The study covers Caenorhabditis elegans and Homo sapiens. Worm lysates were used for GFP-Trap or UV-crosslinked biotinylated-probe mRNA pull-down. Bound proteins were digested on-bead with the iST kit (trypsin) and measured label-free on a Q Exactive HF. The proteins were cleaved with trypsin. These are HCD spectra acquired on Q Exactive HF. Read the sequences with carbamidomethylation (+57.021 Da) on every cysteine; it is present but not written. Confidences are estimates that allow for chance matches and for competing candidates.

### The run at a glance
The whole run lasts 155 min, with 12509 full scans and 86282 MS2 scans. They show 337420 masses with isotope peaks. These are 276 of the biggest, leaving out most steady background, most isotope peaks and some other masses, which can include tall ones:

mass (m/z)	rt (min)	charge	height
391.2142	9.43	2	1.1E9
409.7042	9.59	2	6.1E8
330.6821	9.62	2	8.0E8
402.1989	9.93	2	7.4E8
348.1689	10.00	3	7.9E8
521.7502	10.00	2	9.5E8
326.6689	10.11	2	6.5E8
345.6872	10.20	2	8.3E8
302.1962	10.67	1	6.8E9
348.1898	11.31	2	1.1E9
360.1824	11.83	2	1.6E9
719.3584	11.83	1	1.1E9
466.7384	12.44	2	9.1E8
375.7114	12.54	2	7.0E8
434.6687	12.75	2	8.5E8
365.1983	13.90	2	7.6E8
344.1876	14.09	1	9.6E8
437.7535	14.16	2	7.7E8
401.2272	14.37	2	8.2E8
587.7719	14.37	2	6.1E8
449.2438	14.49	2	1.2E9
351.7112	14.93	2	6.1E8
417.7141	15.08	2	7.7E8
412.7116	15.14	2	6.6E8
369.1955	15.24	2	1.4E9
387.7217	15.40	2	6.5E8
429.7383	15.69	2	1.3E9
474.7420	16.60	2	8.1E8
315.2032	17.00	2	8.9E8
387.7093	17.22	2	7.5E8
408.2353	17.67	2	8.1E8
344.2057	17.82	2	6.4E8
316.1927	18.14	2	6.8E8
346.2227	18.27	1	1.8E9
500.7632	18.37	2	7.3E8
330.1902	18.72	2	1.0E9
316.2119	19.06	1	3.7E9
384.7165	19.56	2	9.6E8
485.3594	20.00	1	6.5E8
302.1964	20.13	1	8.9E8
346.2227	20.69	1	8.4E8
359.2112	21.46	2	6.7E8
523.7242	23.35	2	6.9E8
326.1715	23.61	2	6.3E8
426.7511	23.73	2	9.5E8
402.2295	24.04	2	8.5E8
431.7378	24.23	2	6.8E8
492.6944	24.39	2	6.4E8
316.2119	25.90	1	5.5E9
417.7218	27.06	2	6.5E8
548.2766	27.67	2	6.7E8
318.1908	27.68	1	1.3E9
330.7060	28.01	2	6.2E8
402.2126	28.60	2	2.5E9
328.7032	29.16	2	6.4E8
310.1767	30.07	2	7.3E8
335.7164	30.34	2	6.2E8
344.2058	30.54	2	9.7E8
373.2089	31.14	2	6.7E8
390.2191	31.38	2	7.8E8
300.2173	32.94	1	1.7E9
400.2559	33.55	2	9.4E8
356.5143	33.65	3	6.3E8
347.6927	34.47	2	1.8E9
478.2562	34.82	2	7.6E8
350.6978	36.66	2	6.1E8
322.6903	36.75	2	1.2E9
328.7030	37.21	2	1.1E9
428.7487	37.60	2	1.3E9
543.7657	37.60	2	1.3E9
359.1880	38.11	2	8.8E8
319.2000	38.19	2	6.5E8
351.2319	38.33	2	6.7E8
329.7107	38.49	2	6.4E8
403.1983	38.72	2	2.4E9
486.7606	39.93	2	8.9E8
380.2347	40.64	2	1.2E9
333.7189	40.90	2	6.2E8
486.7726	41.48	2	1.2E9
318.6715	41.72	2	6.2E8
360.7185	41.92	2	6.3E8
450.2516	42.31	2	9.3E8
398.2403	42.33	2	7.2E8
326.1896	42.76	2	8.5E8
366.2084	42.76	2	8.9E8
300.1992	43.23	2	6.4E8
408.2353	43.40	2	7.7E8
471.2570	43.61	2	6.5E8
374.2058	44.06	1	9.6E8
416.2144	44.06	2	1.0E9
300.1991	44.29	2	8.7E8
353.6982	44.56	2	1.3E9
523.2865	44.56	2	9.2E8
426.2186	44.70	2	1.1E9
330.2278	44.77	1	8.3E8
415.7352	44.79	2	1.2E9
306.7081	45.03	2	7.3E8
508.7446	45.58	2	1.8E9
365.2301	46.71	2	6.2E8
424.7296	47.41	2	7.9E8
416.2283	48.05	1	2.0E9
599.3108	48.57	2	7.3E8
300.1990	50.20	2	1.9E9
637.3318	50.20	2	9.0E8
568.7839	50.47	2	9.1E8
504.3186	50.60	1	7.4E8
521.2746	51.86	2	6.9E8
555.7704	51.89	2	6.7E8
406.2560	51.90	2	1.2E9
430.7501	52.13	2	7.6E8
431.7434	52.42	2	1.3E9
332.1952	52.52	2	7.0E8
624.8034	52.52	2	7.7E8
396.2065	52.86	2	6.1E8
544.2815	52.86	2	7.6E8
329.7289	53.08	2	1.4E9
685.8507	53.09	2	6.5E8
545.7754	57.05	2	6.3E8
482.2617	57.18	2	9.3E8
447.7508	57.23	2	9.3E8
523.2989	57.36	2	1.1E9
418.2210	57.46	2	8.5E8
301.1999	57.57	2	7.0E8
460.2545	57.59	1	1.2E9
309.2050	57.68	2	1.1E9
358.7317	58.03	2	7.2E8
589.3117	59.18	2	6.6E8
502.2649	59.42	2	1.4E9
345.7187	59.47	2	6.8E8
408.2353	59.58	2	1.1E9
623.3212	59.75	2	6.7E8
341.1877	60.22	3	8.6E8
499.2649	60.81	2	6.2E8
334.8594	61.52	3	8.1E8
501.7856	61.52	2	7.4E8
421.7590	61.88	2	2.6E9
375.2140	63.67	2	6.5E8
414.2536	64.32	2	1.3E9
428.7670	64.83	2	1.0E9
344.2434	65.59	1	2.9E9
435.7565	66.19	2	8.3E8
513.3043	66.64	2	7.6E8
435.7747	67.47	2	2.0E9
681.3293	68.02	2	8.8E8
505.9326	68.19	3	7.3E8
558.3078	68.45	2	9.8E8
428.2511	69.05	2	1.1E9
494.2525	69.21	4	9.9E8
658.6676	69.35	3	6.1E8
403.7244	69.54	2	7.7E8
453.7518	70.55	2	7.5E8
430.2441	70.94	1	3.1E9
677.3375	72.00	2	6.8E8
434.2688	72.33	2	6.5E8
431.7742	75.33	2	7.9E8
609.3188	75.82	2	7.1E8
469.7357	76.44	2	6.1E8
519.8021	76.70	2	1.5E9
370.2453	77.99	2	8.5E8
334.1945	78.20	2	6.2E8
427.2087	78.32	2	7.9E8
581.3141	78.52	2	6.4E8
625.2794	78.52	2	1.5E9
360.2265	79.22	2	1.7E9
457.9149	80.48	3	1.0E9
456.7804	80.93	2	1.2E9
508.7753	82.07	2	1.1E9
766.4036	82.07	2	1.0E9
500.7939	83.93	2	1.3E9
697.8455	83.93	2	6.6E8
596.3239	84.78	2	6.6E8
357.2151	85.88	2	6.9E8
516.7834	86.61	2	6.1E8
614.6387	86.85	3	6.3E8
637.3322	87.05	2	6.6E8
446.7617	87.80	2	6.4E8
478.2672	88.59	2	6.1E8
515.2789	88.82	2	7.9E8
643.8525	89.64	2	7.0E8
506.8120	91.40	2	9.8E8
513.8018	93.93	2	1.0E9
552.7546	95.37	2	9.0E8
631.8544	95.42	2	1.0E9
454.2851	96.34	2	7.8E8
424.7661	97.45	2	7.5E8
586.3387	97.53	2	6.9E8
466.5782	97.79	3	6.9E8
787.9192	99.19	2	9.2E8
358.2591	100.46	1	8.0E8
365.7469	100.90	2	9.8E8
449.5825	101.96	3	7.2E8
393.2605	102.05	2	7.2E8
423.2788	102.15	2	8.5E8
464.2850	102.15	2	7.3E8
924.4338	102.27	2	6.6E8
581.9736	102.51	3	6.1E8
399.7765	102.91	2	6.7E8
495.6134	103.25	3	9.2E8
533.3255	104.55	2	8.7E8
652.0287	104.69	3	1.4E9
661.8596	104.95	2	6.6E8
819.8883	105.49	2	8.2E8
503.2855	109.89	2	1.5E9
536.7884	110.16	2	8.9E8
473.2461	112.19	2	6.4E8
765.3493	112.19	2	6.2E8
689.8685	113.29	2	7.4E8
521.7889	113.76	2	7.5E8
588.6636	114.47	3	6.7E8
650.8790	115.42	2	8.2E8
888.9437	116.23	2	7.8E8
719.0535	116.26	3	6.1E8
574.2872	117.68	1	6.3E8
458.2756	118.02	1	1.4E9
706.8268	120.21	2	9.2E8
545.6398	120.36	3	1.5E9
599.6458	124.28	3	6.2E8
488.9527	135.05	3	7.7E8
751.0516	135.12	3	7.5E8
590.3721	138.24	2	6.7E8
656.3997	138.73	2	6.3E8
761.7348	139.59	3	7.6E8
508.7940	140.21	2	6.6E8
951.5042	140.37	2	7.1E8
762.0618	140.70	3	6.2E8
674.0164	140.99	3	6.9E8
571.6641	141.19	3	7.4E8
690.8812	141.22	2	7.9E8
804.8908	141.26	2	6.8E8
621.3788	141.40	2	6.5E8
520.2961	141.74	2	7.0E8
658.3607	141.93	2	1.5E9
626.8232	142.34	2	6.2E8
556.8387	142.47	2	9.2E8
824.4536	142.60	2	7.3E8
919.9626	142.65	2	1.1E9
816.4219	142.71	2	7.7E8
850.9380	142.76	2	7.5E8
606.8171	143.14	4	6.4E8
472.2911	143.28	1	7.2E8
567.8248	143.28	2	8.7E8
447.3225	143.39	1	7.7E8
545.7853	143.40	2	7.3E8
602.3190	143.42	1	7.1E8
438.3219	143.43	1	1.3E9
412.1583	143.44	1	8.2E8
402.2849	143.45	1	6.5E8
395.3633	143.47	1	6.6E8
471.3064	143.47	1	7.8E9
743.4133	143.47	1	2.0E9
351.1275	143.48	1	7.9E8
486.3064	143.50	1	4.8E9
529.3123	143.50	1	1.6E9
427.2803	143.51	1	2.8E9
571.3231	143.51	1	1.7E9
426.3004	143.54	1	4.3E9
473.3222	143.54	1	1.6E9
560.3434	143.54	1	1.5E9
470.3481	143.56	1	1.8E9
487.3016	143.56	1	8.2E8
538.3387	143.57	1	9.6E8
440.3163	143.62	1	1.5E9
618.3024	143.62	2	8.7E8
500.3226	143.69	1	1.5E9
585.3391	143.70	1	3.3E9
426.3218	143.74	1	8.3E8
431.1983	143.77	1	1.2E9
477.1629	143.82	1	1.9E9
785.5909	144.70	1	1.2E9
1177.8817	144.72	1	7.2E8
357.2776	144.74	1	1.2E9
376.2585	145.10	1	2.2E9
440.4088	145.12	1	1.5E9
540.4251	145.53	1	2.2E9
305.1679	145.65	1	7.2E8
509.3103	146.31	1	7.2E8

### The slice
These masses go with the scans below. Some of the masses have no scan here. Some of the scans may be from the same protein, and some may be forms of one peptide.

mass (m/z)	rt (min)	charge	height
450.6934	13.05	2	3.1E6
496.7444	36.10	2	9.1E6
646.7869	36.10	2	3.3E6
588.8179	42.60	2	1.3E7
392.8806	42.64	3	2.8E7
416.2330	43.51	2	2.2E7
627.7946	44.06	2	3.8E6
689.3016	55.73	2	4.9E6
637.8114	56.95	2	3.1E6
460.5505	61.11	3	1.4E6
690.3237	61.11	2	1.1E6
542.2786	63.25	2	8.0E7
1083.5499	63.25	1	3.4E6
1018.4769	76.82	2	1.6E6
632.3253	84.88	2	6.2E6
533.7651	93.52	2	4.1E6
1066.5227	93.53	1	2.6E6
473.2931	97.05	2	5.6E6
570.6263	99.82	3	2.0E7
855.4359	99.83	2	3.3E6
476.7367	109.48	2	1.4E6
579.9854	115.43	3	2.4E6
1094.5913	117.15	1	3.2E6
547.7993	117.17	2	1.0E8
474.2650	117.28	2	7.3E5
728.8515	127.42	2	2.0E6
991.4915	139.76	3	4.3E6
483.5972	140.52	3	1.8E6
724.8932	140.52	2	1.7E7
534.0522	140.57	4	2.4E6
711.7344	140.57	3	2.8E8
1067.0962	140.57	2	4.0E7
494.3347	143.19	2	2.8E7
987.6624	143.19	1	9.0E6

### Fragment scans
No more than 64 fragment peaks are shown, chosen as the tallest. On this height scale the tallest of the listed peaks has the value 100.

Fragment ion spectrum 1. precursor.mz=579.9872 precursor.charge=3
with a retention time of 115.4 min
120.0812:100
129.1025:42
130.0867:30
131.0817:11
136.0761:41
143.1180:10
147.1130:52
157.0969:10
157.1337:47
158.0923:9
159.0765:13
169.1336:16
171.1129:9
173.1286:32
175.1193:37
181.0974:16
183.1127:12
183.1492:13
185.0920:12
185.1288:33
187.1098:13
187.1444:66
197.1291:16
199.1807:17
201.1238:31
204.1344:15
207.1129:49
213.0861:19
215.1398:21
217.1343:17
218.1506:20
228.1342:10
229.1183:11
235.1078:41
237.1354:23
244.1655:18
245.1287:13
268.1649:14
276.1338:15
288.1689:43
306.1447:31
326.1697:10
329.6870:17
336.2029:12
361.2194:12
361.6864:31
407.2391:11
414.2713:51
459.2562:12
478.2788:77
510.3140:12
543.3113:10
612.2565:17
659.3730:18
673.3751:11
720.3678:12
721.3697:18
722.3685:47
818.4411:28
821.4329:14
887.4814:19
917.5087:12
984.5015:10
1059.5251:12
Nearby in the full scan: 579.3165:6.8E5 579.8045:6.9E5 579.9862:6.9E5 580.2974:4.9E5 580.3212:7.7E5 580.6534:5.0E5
Fragment assignments:
* 147.1130 = y1 +K
* 218.1506 = y2 +A
* 414.2713 = y4 +PV
* 543.3113 = y5 +E
* 818.4411 = y7 +FQ
* 917.5087 = y8 +V
* 459.2562 = y8²⁺
* 237.1354 = b2 +VH
* 336.2029 = b3 +V
* 407.2391 = b4 +A
* 478.2788 = b5 +A
* 288.1689 = b6²⁺ +P
* 722.3685 = b7 +M[Oxidation]
* 361.6864 = b7²⁺
* 821.4329 = b8 +V
* 129.1025 = y1-H2O
* 130.0867 = y1-NH3
* 201.1238 = y2-NH3
* 268.1649 = internal PVA
* 326.1697 = internal EPV
* 120.0812 = F immonium
Shortlist: {"VHVAAPM[Oxidation]VVFQEPVAK": "99%"}

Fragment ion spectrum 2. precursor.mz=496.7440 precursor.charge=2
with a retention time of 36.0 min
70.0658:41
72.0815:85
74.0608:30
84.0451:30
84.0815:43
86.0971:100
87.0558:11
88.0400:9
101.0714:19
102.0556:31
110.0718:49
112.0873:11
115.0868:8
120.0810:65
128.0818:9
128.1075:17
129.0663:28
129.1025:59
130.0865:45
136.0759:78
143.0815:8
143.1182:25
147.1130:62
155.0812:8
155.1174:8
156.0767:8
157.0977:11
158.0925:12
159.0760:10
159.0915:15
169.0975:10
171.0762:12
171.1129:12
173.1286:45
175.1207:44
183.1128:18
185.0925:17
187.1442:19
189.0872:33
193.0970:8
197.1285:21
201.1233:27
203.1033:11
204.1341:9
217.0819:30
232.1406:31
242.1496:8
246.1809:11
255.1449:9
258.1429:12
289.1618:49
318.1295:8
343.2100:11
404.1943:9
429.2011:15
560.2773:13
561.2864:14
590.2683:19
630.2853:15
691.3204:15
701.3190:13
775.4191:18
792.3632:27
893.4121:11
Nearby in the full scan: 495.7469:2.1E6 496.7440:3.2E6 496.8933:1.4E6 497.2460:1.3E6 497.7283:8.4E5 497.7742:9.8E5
Fragment assignments:
* 175.1207 = y1 +R
* 289.1618 = y2 +N
* 590.2683 = y4 +WD
* 691.3204 = y5 +T
* 792.3632 = y6 +T
* 893.4121 = y7 +T
* 201.1233 = b2 +VT
* 158.0925 = y1-NH3
* 183.1128 = b2-H2O
* 173.1286 = a2
* 72.0815 = V immonium
* 74.0608 = T immonium
* 87.0558 = N immonium
* 88.0400 = D immonium
* 112.0873 = R-NH3 immonium
* 159.0915 = W immonium
Shortlist: {"VTTTWDNR": "99%"}

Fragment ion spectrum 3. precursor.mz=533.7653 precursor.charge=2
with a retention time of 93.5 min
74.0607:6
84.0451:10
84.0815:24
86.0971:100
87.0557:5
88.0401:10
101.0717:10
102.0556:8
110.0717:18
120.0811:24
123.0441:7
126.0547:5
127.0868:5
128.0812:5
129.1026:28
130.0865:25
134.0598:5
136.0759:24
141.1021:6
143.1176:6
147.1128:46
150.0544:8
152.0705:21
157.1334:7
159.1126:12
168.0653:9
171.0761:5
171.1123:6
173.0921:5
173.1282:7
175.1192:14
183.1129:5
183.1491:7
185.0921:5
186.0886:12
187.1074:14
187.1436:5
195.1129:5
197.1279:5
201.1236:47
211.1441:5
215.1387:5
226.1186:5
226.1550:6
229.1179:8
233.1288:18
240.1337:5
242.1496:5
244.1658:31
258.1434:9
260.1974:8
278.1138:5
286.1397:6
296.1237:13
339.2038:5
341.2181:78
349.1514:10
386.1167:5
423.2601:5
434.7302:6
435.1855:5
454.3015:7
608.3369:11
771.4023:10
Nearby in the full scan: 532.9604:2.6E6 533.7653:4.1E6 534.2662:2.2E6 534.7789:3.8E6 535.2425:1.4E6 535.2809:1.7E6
Fragment assignments:
* 147.1128 = y1 +K
* 260.1974 = y2 +L
* 423.2601 = y3 +Y
* 608.3369 = y5 +GQ
* 771.4023 = y6 +Y
* 434.7302 = y7²⁺ +P
* 296.1237 = b3 +[Gln->pyro-Glu]-QSP
* 129.1026 = y1-H2O
* 130.0865 = y1-NH3
* 278.1138 = b3-H2O
* 84.0451 = a1
* 171.0761 = a2
* 349.1514 = internal YGQ
* 84.0815 = K-NH3 immonium
* 86.0971 = L/I immonium
* 101.0717 = Q immonium
* 136.0759 = Y immonium
Shortlist: {"[Gln->pyro-Glu]-QSPYGQYLK": "99%"}

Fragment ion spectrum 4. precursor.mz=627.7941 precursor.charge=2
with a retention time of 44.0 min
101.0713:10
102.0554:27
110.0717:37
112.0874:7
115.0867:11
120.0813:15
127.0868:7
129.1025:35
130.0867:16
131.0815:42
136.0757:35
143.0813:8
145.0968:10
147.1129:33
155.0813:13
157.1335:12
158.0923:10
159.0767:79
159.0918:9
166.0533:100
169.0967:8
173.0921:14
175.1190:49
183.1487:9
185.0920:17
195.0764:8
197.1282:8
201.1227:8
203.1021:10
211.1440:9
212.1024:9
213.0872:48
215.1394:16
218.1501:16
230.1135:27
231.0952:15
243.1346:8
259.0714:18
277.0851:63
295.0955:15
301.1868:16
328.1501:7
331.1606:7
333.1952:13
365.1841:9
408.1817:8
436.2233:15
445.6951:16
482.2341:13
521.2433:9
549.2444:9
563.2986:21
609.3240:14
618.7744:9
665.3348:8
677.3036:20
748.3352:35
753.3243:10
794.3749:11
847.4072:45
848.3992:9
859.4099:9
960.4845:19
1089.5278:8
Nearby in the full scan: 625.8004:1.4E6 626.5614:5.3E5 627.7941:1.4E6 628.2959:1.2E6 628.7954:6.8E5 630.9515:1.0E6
Fragment assignments:
* 166.0533 = y1 +M[Oxidation]
* 295.0955 = y2 +E
* 408.1817 = y3 +L
* 143.0813 = b2 +AA
* 549.2444 = b6
* 677.3036 = b7 +Q
* 748.3352 = b8 +A
* 847.4072 = b9 +V
* 960.4845 = b10 +L
* 1089.5278 = b11 +E
* 231.0952 = y2-CH4SO
* 277.0851 = y2-H2O
* 115.0867 = a2
* 230.1135 = a3
* 521.2433 = a6
* 101.0713 = Q immonium
* 102.0554 = E immonium
* 110.0717 = H immonium
Shortlist: {"AADGPHQAVLEM[Oxidation]": "99%"}

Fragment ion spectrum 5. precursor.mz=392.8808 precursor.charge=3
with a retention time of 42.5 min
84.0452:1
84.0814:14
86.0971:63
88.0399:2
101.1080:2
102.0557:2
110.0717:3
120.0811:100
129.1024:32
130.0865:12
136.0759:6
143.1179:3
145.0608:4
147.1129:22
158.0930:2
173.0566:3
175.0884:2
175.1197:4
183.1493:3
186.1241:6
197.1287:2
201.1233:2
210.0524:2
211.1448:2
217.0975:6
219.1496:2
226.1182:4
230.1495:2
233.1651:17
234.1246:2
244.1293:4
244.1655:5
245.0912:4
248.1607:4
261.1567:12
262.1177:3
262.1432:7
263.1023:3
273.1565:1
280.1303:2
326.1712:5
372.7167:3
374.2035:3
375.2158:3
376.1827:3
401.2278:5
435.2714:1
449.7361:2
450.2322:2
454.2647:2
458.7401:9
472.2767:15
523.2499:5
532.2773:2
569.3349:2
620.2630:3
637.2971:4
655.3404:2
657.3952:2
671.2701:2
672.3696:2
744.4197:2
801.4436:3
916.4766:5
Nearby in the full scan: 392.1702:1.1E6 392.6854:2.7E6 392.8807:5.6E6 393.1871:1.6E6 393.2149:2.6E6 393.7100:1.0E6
Fragment assignments:
* 147.1129 = y1 +K
* 262.1432 = y2 +D
* 472.2767 = y4 +PI
* 657.3952 = y6 +GK
* 744.4197 = y7 +S
* 372.7167 = y7²⁺
* 801.4436 = y8 +G
* 401.2278 = y8²⁺
* 916.4766 = y9 +N[Deamidated]
* 458.7401 = y9²⁺
* 532.2773 = y10²⁺ +F
* 261.1567 = b2 +IF
* 376.1827 = b3 +N[Deamidated]
* 129.1024 = y1-H2O
* 130.0865 = y1-NH3
* 244.1293 = y2-H2O
* 454.2647 = y4-H2O
* 450.2322 = y9-NH3²⁺
* 449.7361 = b9-NH3²⁺
* 233.1651 = a2
* 145.0608 = internal GS
* 173.0566 = internal N[Deamidated]G
* 183.1493 = internal PI-CO
* 186.1241 = internal GK
* 211.1448 = internal PI
* 263.1023 = internal FN[Deamidated]
* 273.1565 = internal SGK
* 326.1712 = internal PID
* 84.0814 = K-NH3 immonium
* 86.0971 = L/I immonium
* 88.0399 = D immonium
* 101.1080 = K immonium
* 120.0811 = F immonium
Shortlist: {"IFN[Deamidated]GSGKPIDK": "99%"}

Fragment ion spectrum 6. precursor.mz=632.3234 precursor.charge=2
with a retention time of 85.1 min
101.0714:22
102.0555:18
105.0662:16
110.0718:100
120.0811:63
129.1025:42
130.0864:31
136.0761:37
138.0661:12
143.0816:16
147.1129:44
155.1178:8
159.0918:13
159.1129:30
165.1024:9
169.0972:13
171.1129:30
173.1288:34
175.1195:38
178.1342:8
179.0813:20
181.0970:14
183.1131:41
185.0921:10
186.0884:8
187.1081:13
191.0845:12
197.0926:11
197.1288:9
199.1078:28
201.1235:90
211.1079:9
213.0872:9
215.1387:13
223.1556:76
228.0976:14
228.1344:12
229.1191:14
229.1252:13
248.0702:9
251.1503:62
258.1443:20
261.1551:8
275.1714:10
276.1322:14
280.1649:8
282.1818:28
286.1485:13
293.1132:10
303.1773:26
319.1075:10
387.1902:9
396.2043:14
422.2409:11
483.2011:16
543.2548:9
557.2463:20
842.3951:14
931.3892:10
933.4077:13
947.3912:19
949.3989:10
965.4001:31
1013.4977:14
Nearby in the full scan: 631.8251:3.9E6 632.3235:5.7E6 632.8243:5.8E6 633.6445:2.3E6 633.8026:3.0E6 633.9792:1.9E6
Fragment assignments:
* 147.1129 = y1 +K
* 275.1714 = y2 +Q
* 422.2409 = y3 +F
* 1013.4977 = y8
* 251.1503 = b2 +HL
* 543.2548 = b4 +YE
* 842.3951 = b7 +LAD
* 129.1025 = y1-H2O
* 130.0864 = y1-NH3
* 258.1443 = y2-NH3
* 396.2043 = b3-H2O
* 223.1556 = a2
* 101.0714 = Q immonium
* 102.0555 = E immonium
* 110.0718 = H immonium
* 120.0811 = F immonium
* 136.0761 = Y immonium
Shortlist: {"HLYELADFQK": "99%"}

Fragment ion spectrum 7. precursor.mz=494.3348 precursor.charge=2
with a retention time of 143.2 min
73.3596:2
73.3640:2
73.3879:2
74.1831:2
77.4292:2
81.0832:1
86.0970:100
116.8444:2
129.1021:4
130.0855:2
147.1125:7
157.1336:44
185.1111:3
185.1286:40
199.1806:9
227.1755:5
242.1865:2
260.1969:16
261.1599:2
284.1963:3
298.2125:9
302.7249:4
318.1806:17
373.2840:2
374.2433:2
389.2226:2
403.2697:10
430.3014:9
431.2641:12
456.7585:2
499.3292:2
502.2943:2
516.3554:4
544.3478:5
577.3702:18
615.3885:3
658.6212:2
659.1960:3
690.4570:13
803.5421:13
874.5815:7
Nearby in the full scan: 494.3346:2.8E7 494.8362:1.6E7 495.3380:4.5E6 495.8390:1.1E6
Fragment assignments:
* 147.1125 = y1 +K
* 260.1969 = y2 +I
* 373.2840 = y3 +I
* 430.3014 = y4 +G
* 577.3702 = y5 +F
* 690.4570 = y6 +L
* 803.5421 = y7 +L
* 874.5815 = y8 +A
* 185.1286 = b2 +LA
* 298.2125 = b3 +L
* 615.3885 = b6 +LFG
* 129.1021 = y1-H2O
* 130.0855 = y1-NH3
* 242.1865 = y2-H2O
* 157.1336 = a2
* 199.1806 = internal LL-CO
* 227.1755 = internal LL
* 261.1599 = internal LF
* 284.1963 = internal GII
* 318.1806 = internal LFG
* 374.2433 = internal LLF
* 431.2641 = internal LLFG
* 86.0970 = L/I immonium
Shortlist: {"LALLFGIIK": "99%"}

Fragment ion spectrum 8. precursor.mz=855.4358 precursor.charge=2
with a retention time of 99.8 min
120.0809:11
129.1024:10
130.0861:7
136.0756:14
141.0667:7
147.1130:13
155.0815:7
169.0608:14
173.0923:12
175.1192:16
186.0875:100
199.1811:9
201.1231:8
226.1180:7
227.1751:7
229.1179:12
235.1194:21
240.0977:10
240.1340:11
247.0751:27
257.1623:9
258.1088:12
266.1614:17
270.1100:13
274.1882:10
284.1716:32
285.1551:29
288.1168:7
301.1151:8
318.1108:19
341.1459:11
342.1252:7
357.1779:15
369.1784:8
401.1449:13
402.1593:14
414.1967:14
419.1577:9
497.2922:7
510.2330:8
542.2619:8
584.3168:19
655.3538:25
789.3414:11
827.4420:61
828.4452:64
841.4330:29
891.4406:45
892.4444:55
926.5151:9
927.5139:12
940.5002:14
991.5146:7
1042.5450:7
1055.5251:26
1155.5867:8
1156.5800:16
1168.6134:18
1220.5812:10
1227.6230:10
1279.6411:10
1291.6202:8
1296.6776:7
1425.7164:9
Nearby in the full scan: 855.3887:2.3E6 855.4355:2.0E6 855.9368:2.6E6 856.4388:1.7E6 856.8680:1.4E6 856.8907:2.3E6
Fragment assignments:
* 147.1130 = y1 +K
* 284.1716 = y2 +H
* 497.2922 = y4 +NV
* 584.3168 = y5 +S
* 841.4330 = y7 +WA
* 940.5002 = y8 +V
* 1168.6134 = y10 +LD
* 1296.6776 = y11 +Q
* 1425.7164 = y12 +E
* 186.0875 = b2 +AN
* 285.1551 = b3 +V
* 414.1967 = b4 +E
* 542.2619 = b5 +Q
* 655.3538 = b6 +L
* 1055.5251 = b9 +DVW
* 129.1024 = y1-H2O
* 130.0861 = y1-NH3
* 266.1614 = y2-H2O
* 1279.6411 = y11-NH3
* 169.0608 = b2-NH3
* 257.1623 = a3
* 357.1779 = internal VEQ
Shortlist: {"ANVEQLDVWASNVHK": "99%"}

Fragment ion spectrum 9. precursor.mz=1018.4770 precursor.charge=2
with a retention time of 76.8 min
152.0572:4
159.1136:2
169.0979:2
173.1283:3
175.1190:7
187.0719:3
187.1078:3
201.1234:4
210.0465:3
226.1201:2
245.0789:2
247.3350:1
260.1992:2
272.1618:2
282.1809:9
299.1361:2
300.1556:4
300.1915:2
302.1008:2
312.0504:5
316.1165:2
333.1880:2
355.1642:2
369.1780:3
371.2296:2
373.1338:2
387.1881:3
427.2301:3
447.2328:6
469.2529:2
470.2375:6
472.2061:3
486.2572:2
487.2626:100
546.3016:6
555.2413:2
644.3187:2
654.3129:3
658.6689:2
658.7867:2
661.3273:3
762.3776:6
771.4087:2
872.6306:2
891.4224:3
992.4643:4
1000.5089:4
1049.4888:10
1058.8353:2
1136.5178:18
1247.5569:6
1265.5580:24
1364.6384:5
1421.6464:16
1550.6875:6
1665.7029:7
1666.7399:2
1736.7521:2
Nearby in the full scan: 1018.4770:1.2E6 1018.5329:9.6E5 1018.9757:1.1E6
Fragment assignments:
* 175.1190 = y1 +R
* 333.1880 = y3 +AS
* 447.2328 = y4 +N
* 546.3016 = y5 +V
* 661.3273 = y6 +D
* 762.3776 = y7 +T
* 891.4224 = y8 +E
* 992.4643 = y9 +T
* 1049.4888 = y10 +G
* 1136.5178 = y11 +S
* 1265.5580 = y12 +E
* 1364.6384 = y13 +V
* 1421.6464 = y14 +G
* 1550.6875 = y15 +E
* 1665.7029 = y16 +D
* 1736.7521 = y17 +A
* 187.1078 = b2 +VS
* 300.1915 = b3 +L
* 371.2296 = b4 +A
* 486.2572 = b5 +D
* 1247.5569 = y12-H2O
* 169.0979 = b2-H2O
* 282.1809 = b3-H2O
* 654.3129 = b7-H2O
* 159.1136 = a2
* 173.1283 = internal SL-CO
* 187.0719 = internal AD
* 201.1234 = internal SL
* 245.0789 = internal DE
* 272.1618 = internal SLA
* 300.1556 = internal LAD
* 302.1008 = internal DEG
* 316.1165 = internal ADE
* 373.1338 = internal ADEG
* 387.1881 = internal SLAD
Shortlist: {"VSLADEGVESGTETDVNASR": "99%"}

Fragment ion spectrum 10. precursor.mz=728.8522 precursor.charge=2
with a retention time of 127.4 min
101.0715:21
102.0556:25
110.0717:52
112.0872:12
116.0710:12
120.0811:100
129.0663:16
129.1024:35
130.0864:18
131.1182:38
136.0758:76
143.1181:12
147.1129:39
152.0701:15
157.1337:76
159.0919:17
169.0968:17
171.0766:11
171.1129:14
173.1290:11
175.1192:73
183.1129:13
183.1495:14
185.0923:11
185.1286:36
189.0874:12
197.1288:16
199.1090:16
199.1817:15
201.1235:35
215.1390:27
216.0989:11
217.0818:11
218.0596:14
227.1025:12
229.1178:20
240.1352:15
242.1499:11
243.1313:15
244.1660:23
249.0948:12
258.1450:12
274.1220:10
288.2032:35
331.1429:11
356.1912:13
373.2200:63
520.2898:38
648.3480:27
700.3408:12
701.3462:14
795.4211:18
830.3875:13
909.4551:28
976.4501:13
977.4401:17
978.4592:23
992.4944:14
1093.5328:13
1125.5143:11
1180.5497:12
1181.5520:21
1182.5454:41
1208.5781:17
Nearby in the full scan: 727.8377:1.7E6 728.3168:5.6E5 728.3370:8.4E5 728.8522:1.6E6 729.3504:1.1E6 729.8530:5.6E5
Fragment assignments:
* 175.1192 = y1 +R
* 373.2200 = y3 +PT
* 520.2898 = y4 +F
* 648.3480 = y5 +Q
* 795.4211 = y6 +F
* 909.4551 = y7 +N
* 185.1286 = b2 +AL
* 356.1912 = y3-NH3
* 992.4944 = y8-CH4SO
* 1208.5781 = y10-CH4SO
* 157.1337 = a2
* 101.0715 = Q immonium
* 112.0872 = R-NH3 immonium
* 120.0811 = F immonium
Shortlist: {"ALDTM[Oxidation]NFQFPTR": "99%"}
Likely co-fragmented peptide: ICGFFESQFYR/2 at m/z 727.33, with b2 274.1220, b3 331.1429, y5 700.3408, y7 976.4501, y9 1180.5497

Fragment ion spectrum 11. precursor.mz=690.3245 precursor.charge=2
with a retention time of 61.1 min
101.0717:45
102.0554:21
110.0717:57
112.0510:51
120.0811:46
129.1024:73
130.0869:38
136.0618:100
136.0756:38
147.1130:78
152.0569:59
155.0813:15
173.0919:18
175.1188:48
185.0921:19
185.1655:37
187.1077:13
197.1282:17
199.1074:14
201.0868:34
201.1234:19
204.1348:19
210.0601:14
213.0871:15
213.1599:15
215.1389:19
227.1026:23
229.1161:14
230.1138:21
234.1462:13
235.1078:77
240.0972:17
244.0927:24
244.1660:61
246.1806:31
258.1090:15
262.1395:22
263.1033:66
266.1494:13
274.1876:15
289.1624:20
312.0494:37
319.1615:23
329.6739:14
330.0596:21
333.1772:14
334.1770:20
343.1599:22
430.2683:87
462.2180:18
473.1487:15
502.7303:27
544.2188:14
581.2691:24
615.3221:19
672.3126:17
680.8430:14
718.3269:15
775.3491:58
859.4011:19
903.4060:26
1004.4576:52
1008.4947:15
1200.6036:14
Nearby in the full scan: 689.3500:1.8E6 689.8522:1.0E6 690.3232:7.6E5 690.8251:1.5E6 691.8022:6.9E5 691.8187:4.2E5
Fragment assignments:
* 175.1188 = y1 +R
* 289.1624 = y2 +N
* 581.2691 = y4 +YE
* 718.3269 = y5 +H
* 775.3491 = y6 +G
* 903.4060 = y7 +Q
* 1004.4576 = y8 +T
* 502.7303 = y8²⁺
* 263.1033 = b2 +N[Deamidated]F
* 235.1078 = a2
* 544.2188 = internal HYEN
* 101.0717 = Q immonium
* 102.0554 = E immonium
* 110.0717 = H immonium
* 120.0811 = F immonium
* 136.0756 = Y immonium
Shortlist: {"N[Deamidated]FITQGHYENR": "95%"}

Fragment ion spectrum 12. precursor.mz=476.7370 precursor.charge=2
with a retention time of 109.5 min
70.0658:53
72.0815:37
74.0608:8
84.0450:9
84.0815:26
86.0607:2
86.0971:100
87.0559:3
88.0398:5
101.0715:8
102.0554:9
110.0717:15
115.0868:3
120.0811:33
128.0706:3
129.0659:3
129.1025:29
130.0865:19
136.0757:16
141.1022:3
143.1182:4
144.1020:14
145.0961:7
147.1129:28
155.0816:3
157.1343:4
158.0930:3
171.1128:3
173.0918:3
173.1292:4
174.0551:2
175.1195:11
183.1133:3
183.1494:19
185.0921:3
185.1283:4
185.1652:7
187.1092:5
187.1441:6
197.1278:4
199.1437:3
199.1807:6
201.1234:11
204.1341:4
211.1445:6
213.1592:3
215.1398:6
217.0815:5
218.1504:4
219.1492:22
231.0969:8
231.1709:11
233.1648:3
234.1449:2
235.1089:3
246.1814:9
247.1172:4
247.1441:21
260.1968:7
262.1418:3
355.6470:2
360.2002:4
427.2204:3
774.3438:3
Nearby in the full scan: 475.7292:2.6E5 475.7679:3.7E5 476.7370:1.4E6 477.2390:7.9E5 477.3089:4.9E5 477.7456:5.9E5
Fragment assignments: -
Shortlist: unidentified

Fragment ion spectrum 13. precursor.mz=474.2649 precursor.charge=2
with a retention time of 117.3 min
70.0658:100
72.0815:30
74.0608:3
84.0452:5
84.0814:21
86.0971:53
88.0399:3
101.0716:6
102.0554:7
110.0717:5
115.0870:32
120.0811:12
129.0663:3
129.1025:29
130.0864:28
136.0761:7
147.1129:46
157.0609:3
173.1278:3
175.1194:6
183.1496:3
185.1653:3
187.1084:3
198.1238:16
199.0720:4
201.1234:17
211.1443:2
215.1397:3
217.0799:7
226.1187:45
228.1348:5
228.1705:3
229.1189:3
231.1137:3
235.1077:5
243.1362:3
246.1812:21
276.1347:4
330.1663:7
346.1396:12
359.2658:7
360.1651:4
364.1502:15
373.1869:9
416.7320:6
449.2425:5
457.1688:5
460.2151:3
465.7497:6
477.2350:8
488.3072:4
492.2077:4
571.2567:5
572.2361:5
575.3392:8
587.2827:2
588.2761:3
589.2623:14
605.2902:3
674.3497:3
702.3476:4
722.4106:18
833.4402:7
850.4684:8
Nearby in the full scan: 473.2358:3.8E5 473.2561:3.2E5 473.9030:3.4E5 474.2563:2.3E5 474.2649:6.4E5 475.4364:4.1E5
Fragment assignments:
* 147.1129 = y1 +K
* 246.1812 = y2 +V
* 359.2658 = y3 +I
* 488.3072 = y4 +E
* 575.3392 = y5 +S
* 722.4106 = y6 +F
* 850.4684 = y7 +Q
* 226.1187 = b2 +PQ
* 373.1869 = b3 +F
* 460.2151 = b4 +S
* 589.2623 = b5 +E
* 702.3476 = b6 +I
* 129.1025 = y1-H2O
* 130.0864 = y1-NH3
* 228.1705 = y2-H2O
* 833.4402 = y7-NH3
* 416.7320 = y7-H2O²⁺
* 571.2567 = b5-H2O
* 572.2361 = b5-NH3
* 198.1238 = a2
* 674.3497 = a6
* 465.7497 = parent-NH3²⁺
* 199.0720 = internal SE-H2O
* 215.1397 = internal EI-CO
* 217.0799 = internal SE
* 235.1077 = internal FS
* 243.1362 = internal EI
* 276.1347 = internal QF
* 330.1663 = internal SEI
* 346.1396 = internal FSE-H2O
* 364.1502 = internal FSE
* 477.2350 = internal FSEI
* 492.2077 = internal QFSE
* 70.0658 = P immonium
* 72.0815 = V immonium
* 84.0452 = E-H2O immonium
* 84.0814 = K-NH3 immonium
* 86.0971 = L/I immonium
* 101.0716 = Q immonium
* 102.0554 = E immonium
* 120.0811 = F immonium
Shortlist: {"PQFSEIVK": "99%"}

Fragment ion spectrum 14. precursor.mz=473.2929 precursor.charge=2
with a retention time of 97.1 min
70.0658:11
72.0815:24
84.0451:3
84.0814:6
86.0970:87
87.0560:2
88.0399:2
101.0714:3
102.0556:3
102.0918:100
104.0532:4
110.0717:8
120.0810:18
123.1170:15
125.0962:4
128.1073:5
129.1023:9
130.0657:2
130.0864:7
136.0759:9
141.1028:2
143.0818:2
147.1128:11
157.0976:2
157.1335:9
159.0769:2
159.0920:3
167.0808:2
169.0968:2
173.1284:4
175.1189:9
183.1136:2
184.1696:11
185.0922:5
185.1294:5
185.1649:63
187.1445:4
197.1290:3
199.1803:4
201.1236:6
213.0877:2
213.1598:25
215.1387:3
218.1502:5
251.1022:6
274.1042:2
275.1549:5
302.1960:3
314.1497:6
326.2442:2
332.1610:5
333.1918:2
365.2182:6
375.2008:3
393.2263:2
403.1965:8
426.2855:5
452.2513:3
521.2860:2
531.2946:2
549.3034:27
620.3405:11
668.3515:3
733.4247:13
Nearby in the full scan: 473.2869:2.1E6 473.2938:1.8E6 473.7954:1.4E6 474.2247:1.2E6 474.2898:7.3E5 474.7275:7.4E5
Fragment assignments:
* 147.1128 = y1 +K
* 218.1502 = y2 +A
* 365.2182 = y3 +F
* 452.2513 = y4 +S
* 549.3034 = y5 +P
* 275.1549 = y5²⁺
* 620.3405 = y6 +A
* 733.4247 = y7 +I
* 213.1598 = b2 +LV
* 326.2442 = b3 +I
* 129.1023 = y1-H2O
* 130.0864 = y1-NH3
* 201.1236 = y2-NH3
* 531.2946 = y5-H2O
* 185.1649 = a2
* 141.1028 = internal AP-CO
* 157.0976 = internal PS-CO
* 157.1335 = internal IA-CO
* 167.0808 = internal PS-H2O
* 169.0968 = internal AP
* 185.0922 = internal PS
* 185.1294 = internal IA
* 314.1497 = internal PSF-H2O
* 332.1610 = internal PSF
* 403.1965 = internal APSF
* 70.0658 = P immonium
* 72.0815 = V immonium
* 84.0814 = K-NH3 immonium
* 86.0970 = L/I immonium
* 120.0810 = F immonium
Shortlist: {"LVIAPSFAK": "99%"}

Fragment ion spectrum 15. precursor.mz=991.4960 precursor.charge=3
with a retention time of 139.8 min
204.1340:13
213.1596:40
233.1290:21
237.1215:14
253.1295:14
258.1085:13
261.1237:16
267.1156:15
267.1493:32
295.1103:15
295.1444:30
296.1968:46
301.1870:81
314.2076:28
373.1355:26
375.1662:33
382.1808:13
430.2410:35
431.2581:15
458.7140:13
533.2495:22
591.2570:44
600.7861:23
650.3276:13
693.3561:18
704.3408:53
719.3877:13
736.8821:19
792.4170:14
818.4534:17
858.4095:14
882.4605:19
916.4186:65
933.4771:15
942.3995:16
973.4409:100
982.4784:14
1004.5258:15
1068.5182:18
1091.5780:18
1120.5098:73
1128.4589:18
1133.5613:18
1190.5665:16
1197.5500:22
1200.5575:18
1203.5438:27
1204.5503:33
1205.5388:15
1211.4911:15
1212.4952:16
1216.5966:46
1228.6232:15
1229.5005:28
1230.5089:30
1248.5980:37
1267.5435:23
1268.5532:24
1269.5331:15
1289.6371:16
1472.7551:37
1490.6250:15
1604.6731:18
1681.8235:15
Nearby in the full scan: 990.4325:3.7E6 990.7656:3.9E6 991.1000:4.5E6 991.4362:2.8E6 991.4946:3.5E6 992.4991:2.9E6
Fragment assignments:
* 719.3877 = y6
* 882.4605 = y7 +Y
* 1068.5182 = y9 +AD
* 1197.5500 = y10 +E
* 982.4784 = y17²⁺
* 1248.5980 = y22²⁺
* 213.1596 = b2 +VL
* 314.2076 = b3 +T
* 818.4534 = y7-CH4SO
* 933.4771 = y8-CH4SO
* 1133.5613 = y10-CH4SO
* 1216.5966 = y22-CH4SO²⁺
* 296.1968 = b3-H2O
Shortlist: {"VLTYPPSNHPLDEVNVEADYAINM[Oxidation]VR": "90%"}

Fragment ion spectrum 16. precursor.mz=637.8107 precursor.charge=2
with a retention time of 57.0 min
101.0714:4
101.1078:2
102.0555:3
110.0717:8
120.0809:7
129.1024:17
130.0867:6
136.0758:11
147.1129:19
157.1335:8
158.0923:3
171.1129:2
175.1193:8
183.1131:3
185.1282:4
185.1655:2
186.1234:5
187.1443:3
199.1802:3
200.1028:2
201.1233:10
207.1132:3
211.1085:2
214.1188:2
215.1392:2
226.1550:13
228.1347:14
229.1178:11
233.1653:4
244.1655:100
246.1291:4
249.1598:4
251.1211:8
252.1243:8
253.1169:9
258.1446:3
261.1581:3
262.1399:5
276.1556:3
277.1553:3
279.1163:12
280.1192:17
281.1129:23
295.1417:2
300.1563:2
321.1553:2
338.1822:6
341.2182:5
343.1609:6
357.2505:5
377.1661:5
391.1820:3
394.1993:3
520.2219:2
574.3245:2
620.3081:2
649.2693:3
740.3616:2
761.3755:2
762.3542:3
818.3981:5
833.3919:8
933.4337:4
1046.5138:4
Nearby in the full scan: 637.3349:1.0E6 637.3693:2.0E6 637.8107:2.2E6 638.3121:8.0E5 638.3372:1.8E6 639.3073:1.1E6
Fragment assignments:
* 147.1129 = y1 +K
* 276.1556 = y2 +E
* 391.1820 = y3 +D
* 520.2219 = y4 +E
* 649.2693 = y5 +E
* 762.3542 = y6 +L
* 833.3919 = y7 +A
* 1046.5138 = y9 +NV
* 229.1178 = b2 +LD
* 343.1609 = b3 +N
* 129.1024 = y1-H2O
* 130.0867 = y1-NH3
* 258.1446 = y2-H2O
* 211.1085 = b2-H2O
* 201.1233 = a2
* 101.1078 = K immonium
* 102.0555 = E immonium
Shortlist: {"LDNVALEEDEK": "99%"}

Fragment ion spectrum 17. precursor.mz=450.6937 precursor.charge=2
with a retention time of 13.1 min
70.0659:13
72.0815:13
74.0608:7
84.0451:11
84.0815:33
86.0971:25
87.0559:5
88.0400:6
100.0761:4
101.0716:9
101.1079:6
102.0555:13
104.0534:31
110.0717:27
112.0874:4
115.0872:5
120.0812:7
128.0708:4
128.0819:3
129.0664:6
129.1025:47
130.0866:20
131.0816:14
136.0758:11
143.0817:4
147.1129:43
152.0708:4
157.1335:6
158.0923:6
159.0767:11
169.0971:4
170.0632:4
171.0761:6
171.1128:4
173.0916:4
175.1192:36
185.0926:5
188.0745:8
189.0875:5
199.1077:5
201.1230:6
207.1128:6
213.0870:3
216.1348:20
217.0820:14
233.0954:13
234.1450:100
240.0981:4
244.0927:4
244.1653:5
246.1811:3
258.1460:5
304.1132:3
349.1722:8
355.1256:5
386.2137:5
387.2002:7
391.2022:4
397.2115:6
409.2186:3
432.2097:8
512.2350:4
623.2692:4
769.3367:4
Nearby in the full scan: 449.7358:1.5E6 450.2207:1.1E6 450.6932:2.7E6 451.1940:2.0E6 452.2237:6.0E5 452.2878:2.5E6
Fragment assignments:
* 147.1129 = y1 +K
* 234.1450 = y2 +S
* 397.2115 = y3 +Y
* 512.2350 = y4 +D
* 769.3367 = y6 +EQ
* 129.1025 = y1-H2O
* 130.0866 = y1-NH3
* 216.1348 = y2-H2O
* 623.2692 = y5-NH3
* 233.0954 = a2
* 84.0451 = E-H2O immonium
* 84.0815 = K-NH3 immonium
* 88.0400 = D immonium
* 101.0716 = Q immonium
* 101.1079 = K immonium
* 102.0555 = E immonium
* 104.0534 = M immonium
* 136.0758 = Y immonium
Shortlist: {"MEQDYSK": "98%"}

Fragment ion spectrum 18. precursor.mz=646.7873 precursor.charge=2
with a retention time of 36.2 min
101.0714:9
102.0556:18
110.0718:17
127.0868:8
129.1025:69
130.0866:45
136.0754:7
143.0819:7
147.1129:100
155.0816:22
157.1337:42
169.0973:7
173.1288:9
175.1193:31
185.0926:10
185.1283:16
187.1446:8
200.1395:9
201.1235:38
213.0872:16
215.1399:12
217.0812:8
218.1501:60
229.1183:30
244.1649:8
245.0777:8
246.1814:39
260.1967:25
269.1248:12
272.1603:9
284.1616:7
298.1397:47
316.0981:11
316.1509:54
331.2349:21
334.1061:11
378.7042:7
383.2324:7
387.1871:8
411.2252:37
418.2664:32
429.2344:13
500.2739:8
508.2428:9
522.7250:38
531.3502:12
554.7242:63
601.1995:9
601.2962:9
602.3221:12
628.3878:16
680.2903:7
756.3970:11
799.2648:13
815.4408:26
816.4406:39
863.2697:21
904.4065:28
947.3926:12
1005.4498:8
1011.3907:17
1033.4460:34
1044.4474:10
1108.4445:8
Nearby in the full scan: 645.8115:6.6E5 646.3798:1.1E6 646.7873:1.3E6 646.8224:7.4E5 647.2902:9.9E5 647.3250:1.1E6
Fragment assignments:
* 147.1129 = y1 +K
* 246.1814 = y2 +V
* 508.2428 = y4 +M[Oxidation]D
* 680.2903 = y6 +GD
* 1011.3907 = y9 +GNC
* 1108.4445 = y10 +P
* 554.7242 = y10²⁺
* 185.1283 = b2 +AL
* 129.1025 = y1-H2O
* 130.0866 = y1-NH3
* 947.3926 = y9-CH4SO
* 1044.4474 = y10-CH4SO
* 522.7250 = y10-CH4SO²⁺
* 157.1337 = a2
* 269.1248 = internal PGN
* 601.1995 = internal PGNCGD
Shortlist: {"ALPGNCGDM[Oxidation]DVK": "99%"}

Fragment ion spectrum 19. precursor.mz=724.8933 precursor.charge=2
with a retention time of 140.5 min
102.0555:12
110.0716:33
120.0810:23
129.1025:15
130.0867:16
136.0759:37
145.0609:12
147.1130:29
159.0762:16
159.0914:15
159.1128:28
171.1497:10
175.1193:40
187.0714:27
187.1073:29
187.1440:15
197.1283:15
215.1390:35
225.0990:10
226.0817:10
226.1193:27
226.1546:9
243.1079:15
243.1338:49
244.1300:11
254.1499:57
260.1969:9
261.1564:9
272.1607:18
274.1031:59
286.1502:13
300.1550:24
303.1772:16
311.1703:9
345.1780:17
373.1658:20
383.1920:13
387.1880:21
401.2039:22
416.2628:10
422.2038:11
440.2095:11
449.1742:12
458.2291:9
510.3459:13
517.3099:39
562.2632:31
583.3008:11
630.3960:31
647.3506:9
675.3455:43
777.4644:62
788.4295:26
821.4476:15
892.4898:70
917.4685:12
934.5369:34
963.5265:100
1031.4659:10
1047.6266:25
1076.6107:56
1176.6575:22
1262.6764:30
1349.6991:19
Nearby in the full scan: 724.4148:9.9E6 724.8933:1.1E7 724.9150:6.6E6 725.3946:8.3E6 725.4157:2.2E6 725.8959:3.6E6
Fragment assignments:
* 175.1193 = y1 +R
* 303.1772 = y2 +Q
* 416.2628 = y3 +I
* 517.3099 = y4 +T
* 630.3960 = y5 +L
* 777.4644 = y6 +F
* 892.4898 = y7 +D
* 963.5265 = y8 +A
* 1076.6107 = y9 +L
* 1262.6764 = y11 +GE
* 1349.6991 = y12 +S
* 187.1073 = b2 +VS
* 244.1300 = b3 +G
* 286.1502 = y2-NH3
* 226.1193 = b3-H2O
* 159.1128 = a2
* 145.0609 = internal SG
* 159.0762 = internal GE-CO
* 187.0714 = internal GE
* 187.1440 = internal LT-CO
* 197.1283 = internal LT-H2O
* 215.1390 = internal LT
* 243.1338 = internal EL
* 274.1031 = internal SGE
* 300.1550 = internal GEL
* 387.1880 = internal SGEL
* 102.0555 = E immonium
* 120.0810 = F immonium
Shortlist: {"VSGELADFLTIQR": "99%"}

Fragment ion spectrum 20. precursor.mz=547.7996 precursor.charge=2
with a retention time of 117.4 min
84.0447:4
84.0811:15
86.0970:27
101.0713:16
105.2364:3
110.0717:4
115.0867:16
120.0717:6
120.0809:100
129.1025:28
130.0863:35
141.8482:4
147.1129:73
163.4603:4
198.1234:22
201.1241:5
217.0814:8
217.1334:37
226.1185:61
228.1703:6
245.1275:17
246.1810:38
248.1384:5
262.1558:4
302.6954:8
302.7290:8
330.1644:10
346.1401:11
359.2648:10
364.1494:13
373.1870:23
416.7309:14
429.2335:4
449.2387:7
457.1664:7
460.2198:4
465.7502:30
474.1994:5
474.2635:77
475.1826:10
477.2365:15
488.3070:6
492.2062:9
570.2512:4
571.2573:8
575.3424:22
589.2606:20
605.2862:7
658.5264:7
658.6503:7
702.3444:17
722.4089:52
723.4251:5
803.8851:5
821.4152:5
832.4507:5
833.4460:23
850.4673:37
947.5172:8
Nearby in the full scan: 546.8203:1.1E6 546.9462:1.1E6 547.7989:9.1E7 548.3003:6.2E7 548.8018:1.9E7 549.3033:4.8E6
Against scan 13, this peptide measures about 147.07 Da heavier. The peaks in common include scan 13's y1, y2, y3, y4, y5, y6 and y7. Moved by the same mass: that scan's b2 to 373.1870 (b3 here).
Fragment assignments:
* 147.1129 = y1 +K
* 246.1810 = y2 +V
* 359.2648 = y3 +I
* 488.3070 = y4 +E
* 575.3424 = y5 +S
* 722.4089 = y6 +F
* 850.4673 = y7 +Q
* 947.5172 = y8 +P
* 474.2635 = y8²⁺
* 245.1275 = b2 +FP
* 373.1870 = b3 +Q
* 129.1025 = y1-H2O
* 130.0863 = y1-NH3
* 228.1703 = y2-H2O
* 832.4507 = y7-H2O
* 833.4460 = y7-NH3
* 416.7309 = y7-H2O²⁺
* 465.7502 = y8-NH3²⁺
* 217.1334 = a2
* 198.1234 = internal PQ-CO
* 217.0814 = internal SE
* 226.1185 = internal PQ
* 330.1644 = internal SEI
* 346.1401 = internal FSE-H2O
* 364.1494 = internal FSE
* 429.2335 = internal SEIV
* 460.2198 = internal PQFS
* 477.2365 = internal FSEI
* 492.2062 = internal QFSE
* 589.2606 = internal PQFSE
* 702.3444 = internal PQFSEI
* 84.0447 = E-H2O immonium
* 84.0811 = K-NH3 immonium
* 86.0970 = L/I immonium
* 101.0713 = Q immonium
* 120.0809 = F immonium
Shortlist: {"FPQFSEIVK": "99%"}

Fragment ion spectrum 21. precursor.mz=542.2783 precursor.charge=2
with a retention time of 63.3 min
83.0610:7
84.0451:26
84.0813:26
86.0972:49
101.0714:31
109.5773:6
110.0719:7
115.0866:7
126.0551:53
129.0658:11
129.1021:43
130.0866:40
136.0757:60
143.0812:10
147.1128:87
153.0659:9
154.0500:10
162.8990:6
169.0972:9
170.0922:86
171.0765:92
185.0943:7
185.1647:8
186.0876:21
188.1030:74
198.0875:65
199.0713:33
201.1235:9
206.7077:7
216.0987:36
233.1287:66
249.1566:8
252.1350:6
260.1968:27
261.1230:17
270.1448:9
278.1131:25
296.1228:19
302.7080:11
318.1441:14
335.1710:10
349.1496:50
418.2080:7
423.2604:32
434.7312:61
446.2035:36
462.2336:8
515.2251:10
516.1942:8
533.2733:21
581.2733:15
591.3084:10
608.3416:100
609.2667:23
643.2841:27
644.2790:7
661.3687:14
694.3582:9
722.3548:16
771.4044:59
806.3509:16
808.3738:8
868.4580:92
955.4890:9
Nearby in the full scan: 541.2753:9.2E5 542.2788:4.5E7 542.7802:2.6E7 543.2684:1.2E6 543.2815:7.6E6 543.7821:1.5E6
Relative to scan 3, this peptide measures about 17.03 Da heavier. The peaks in common include scan 3's y1, y2, y3, y5, y6 and y7²⁺.
Fragment assignments:
* 147.1128 = y1 +K
* 260.1968 = y2 +L
* 423.2604 = y3 +Y
* 608.3416 = y5 +GQ
* 771.4044 = y6 +Y
* 868.4580 = y7 +P
* 434.7312 = y7²⁺
* 955.4890 = y8 +S
* 216.0987 = b2 +QS
* 129.1021 = y1-H2O
* 130.0866 = y1-NH3
* 591.3084 = y5-NH3
* 198.0875 = b2-H2O
* 199.0713 = b2-NH3
* 296.1228 = b3-NH3
* 515.2251 = b5-H2O
* 643.2841 = b6-H2O
* 806.3509 = b7-H2O
* 101.0714 = a1
* 188.1030 = a2
* 533.2733 = parent-H2O²⁺
* 186.0876 = internal GQ
* 233.1287 = internal PY-CO
* 261.1230 = internal PY
* 318.1441 = internal PYG
* 349.1496 = internal YGQ
* 446.2035 = internal PYGQ
* 462.2336 = internal GQYL
* 609.2667 = internal PYGQY
* 722.3548 = internal PYGQYL
* 84.0451 = Q-NH3 immonium
* 84.0813 = K-NH3 immonium
* 86.0972 = L/I immonium
* 136.0757 = Y immonium
Shortlist: {"QSPYGQYLK": "99%"}

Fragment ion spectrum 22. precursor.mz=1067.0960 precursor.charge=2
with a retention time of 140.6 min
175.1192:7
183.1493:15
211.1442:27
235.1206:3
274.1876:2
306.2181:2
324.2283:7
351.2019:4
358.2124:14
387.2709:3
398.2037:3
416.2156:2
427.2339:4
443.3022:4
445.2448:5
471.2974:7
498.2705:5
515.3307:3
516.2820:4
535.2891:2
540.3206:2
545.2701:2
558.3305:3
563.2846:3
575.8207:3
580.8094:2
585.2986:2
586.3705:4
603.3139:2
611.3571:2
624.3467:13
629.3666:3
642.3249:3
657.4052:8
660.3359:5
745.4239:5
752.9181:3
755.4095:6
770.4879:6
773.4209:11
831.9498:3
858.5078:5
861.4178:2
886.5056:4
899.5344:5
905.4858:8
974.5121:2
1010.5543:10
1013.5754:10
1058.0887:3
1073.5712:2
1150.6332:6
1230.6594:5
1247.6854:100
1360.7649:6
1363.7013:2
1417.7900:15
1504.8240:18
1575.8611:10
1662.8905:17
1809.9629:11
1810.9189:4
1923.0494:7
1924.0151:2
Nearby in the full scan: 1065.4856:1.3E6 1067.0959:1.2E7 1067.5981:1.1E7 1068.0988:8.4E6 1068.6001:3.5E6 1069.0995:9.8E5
Fragment assignments:
* 175.1192 = y1 +R
* 274.1876 = y2 +V
* 387.2709 = y3 +I
* 515.3307 = y4 +Q
* 586.3705 = y5 +A
* 657.4052 = y6 +A
* 770.4879 = y7 +I
* 899.5344 = y8 +E
* 1013.5754 = y9 +N
* 1150.6332 = y10 +H
* 575.8207 = y10²⁺
* 1247.6854 = y11 +P
* 624.3467 = y11²⁺
* 1360.7649 = y12 +L
* 1417.7900 = y13 +G
* 1504.8240 = y14 +S
* 752.9181 = y14²⁺
* 1575.8611 = y15 +A
* 1662.8905 = y16 +S
* 831.9498 = y16²⁺
* 1809.9629 = y17 +F
* 905.4858 = y17²⁺
* 1923.0494 = y18 +I
* 1010.5543 = y19²⁺ +P
* 211.1442 = b2 +IP
* 324.2283 = b3 +I
* 471.2974 = b4 +F
* 558.3305 = b5 +S
* 629.3666 = b6 +A
* 773.4209 = b8 +SG
* 886.5056 = b9 +L
* 1363.7013 = b13
* 1230.6594 = y11-NH3
* 306.2181 = b3-H2O
* 540.3206 = b5-H2O
* 611.3571 = b6-H2O
* 755.4095 = b8-H2O
* 183.1493 = a2
* 443.3022 = a4
* 745.4239 = a8
* 858.5078 = a9
* 1058.0887 = parent-H2O²⁺
* 235.1206 = internal PH
* 358.2124 = internal PIF
* 445.2448 = internal PIFS
* 516.2820 = internal PIFSA
* 603.3139 = internal PIFSAS
Shortlist: {"IPIFSASGLPHNEIAAQIVR": "99%"}

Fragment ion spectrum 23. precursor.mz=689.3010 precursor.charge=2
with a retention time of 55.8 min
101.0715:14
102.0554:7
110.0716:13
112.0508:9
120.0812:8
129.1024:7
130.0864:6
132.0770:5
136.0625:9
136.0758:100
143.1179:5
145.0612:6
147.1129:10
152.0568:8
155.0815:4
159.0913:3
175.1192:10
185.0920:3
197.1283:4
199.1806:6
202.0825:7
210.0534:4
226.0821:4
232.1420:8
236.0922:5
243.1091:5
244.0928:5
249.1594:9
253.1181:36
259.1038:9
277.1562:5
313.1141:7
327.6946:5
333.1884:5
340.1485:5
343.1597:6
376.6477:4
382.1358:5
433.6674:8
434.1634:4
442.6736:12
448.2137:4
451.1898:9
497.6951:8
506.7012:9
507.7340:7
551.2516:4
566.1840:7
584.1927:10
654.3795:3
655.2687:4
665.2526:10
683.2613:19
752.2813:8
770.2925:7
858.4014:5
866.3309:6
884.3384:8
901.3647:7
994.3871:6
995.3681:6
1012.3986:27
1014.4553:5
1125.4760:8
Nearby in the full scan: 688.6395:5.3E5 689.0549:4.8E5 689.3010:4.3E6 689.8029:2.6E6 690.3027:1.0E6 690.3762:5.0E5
Fragment assignments:
* 253.1181 = y2 +YA
* 382.1358 = b3 +EDH
* 584.1927 = b5 +SD
* 683.2613 = b6 +V
* 770.2925 = b7 +S
* 884.3384 = b8 +N
* 442.6736 = b8²⁺
* 1012.3986 = b9 +Q
* 506.7012 = b9²⁺
* 1125.4760 = b10 +L
* 566.1840 = b5-H2O
* 665.2526 = b6-H2O
* 752.2813 = b7-H2O
* 376.6477 = b7-H2O²⁺
* 866.3309 = b8-H2O
* 433.6674 = b8-H2O²⁺
* 434.1634 = b8-NH3²⁺
* 994.3871 = b9-H2O
* 995.3681 = b9-NH3
* 497.6951 = b9-H2O²⁺
* 102.0554 = a1
* 655.2687 = a6
* 202.0825 = internal SN
* 243.1091 = internal NQ
* 249.1594 = internal LY-CO
* 277.1562 = internal LY
* 101.0715 = Q immonium
* 110.0716 = H immonium
* 136.0758 = Y immonium
Shortlist: {"EDHSDVSNQLYA": "99%"}

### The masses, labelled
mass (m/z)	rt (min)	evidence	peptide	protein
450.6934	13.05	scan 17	MEQDYSK	rpn-5
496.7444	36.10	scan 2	VTTTWDNR	dpf-5
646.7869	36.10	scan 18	ALPGNCGDM[Oxidation]DVK	dpf-5
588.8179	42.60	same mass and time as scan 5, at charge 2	IFN[Deamidated]GSGKPIDK	vha-12 (or a close relative)
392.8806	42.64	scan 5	IFN[Deamidated]GSGKPIDK	vha-12 (or a close relative)
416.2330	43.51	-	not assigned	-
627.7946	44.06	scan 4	AADGPHQAVLEM[Oxidation]	dpf-5
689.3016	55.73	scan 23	EDHSDVSNQLYA	vha-12
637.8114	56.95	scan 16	LDNVALEEDEK	Homeobox protein cut-like (A7DTF5)
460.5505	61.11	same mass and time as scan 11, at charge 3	N[Deamidated]FITQGHYENR	vha-12
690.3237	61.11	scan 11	N[Deamidated]FITQGHYENR	vha-12
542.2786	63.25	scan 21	QSPYGQYLK	lpd-9
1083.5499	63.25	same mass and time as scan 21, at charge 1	QSPYGQYLK	lpd-9
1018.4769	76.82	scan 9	VSLADEGVESGTETDVNASR	bicd-1
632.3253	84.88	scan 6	HLYELADFQK	Lipid scramblase CLPTM1L (Q95QB1)
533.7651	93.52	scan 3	[Gln->pyro-Glu]-QSPYGQYLK	lpd-9
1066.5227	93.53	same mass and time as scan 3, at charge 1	[Gln->pyro-Glu]-QSPYGQYLK	lpd-9
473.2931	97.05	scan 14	LVIAPSFAK	bicd-1
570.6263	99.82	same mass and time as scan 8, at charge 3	ANVEQLDVWASNVHK	rpn-5
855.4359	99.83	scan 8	ANVEQLDVWASNVHK	rpn-5
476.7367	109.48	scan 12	not assigned	-
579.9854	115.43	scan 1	VHVAAPM[Oxidation]VVFQEPVAK	Lipid scramblase CLPTM1L (Q95QB1)
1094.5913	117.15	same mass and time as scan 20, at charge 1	FPQFSEIVK	vha-12
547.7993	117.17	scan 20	FPQFSEIVK	vha-12
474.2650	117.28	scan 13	PQFSEIVK	vha-12
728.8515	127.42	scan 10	ALDTM[Oxidation]NFQFPTR	ddx-19
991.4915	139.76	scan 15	VLTYPPSNHPLDEVNVEADYAINM[Oxidation]VR	dpf-5
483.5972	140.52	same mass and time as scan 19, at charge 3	VSGELADFLTIQR	Lipid scramblase CLPTM1L (Q95QB1)
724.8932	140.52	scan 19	VSGELADFLTIQR	Lipid scramblase CLPTM1L (Q95QB1)
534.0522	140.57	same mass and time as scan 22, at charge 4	IPIFSASGLPHNEIAAQIVR	vha-12
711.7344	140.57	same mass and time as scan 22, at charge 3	IPIFSASGLPHNEIAAQIVR	vha-12
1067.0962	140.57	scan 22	IPIFSASGLPHNEIAAQIVR	vha-12
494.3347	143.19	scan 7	LALLFGIIK	lpd-9
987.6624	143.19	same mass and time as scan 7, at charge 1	LALLFGIIK	lpd-9

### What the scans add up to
- Scans 1, 6 and 19: 3 peptides of Lipid scramblase CLPTM1L (CELE_T13H5.8, Q95QB1). These scans cover residues 128-143, 195-207 and 229-238 of its 566 residues.
- Scans 2, 4, 15 and 18: 4 peptides of acylaminoacyl-peptidase (dpf-5, Q9TYX1). These scans cover residues 49-56, 320-331, 554-565 and 704-729 of its 737 residues.
- Scans 3, 7 and 21: 2 peptides of LiPid Depleted (lpd-9, Q22641). These scans cover residues 77-85 and 90-98 of its 131 residues.
- Scans 5, 11, 13, 20, 22 and 23: 6 peptides of V-type proton ATPase subunit B 1 (vha-12, Q19626). These scans cover residues 47-55, 113-123, 171-190, 393-404 and 441-451 of its 491 residues. 1 of the peptides could also come from a close relative.
- Scans 8 and 17: 2 peptides of PCI domain-containing protein (rpn-5, Q19324). These scans cover residues 39-45 and 447-461 of its 490 residues.
- Scans 9 and 14: 2 peptides of Protein bicaudal D homolog (bicd-1, V6CJ04). These scans cover residues 449-468 and 477-485 of its 737 residues.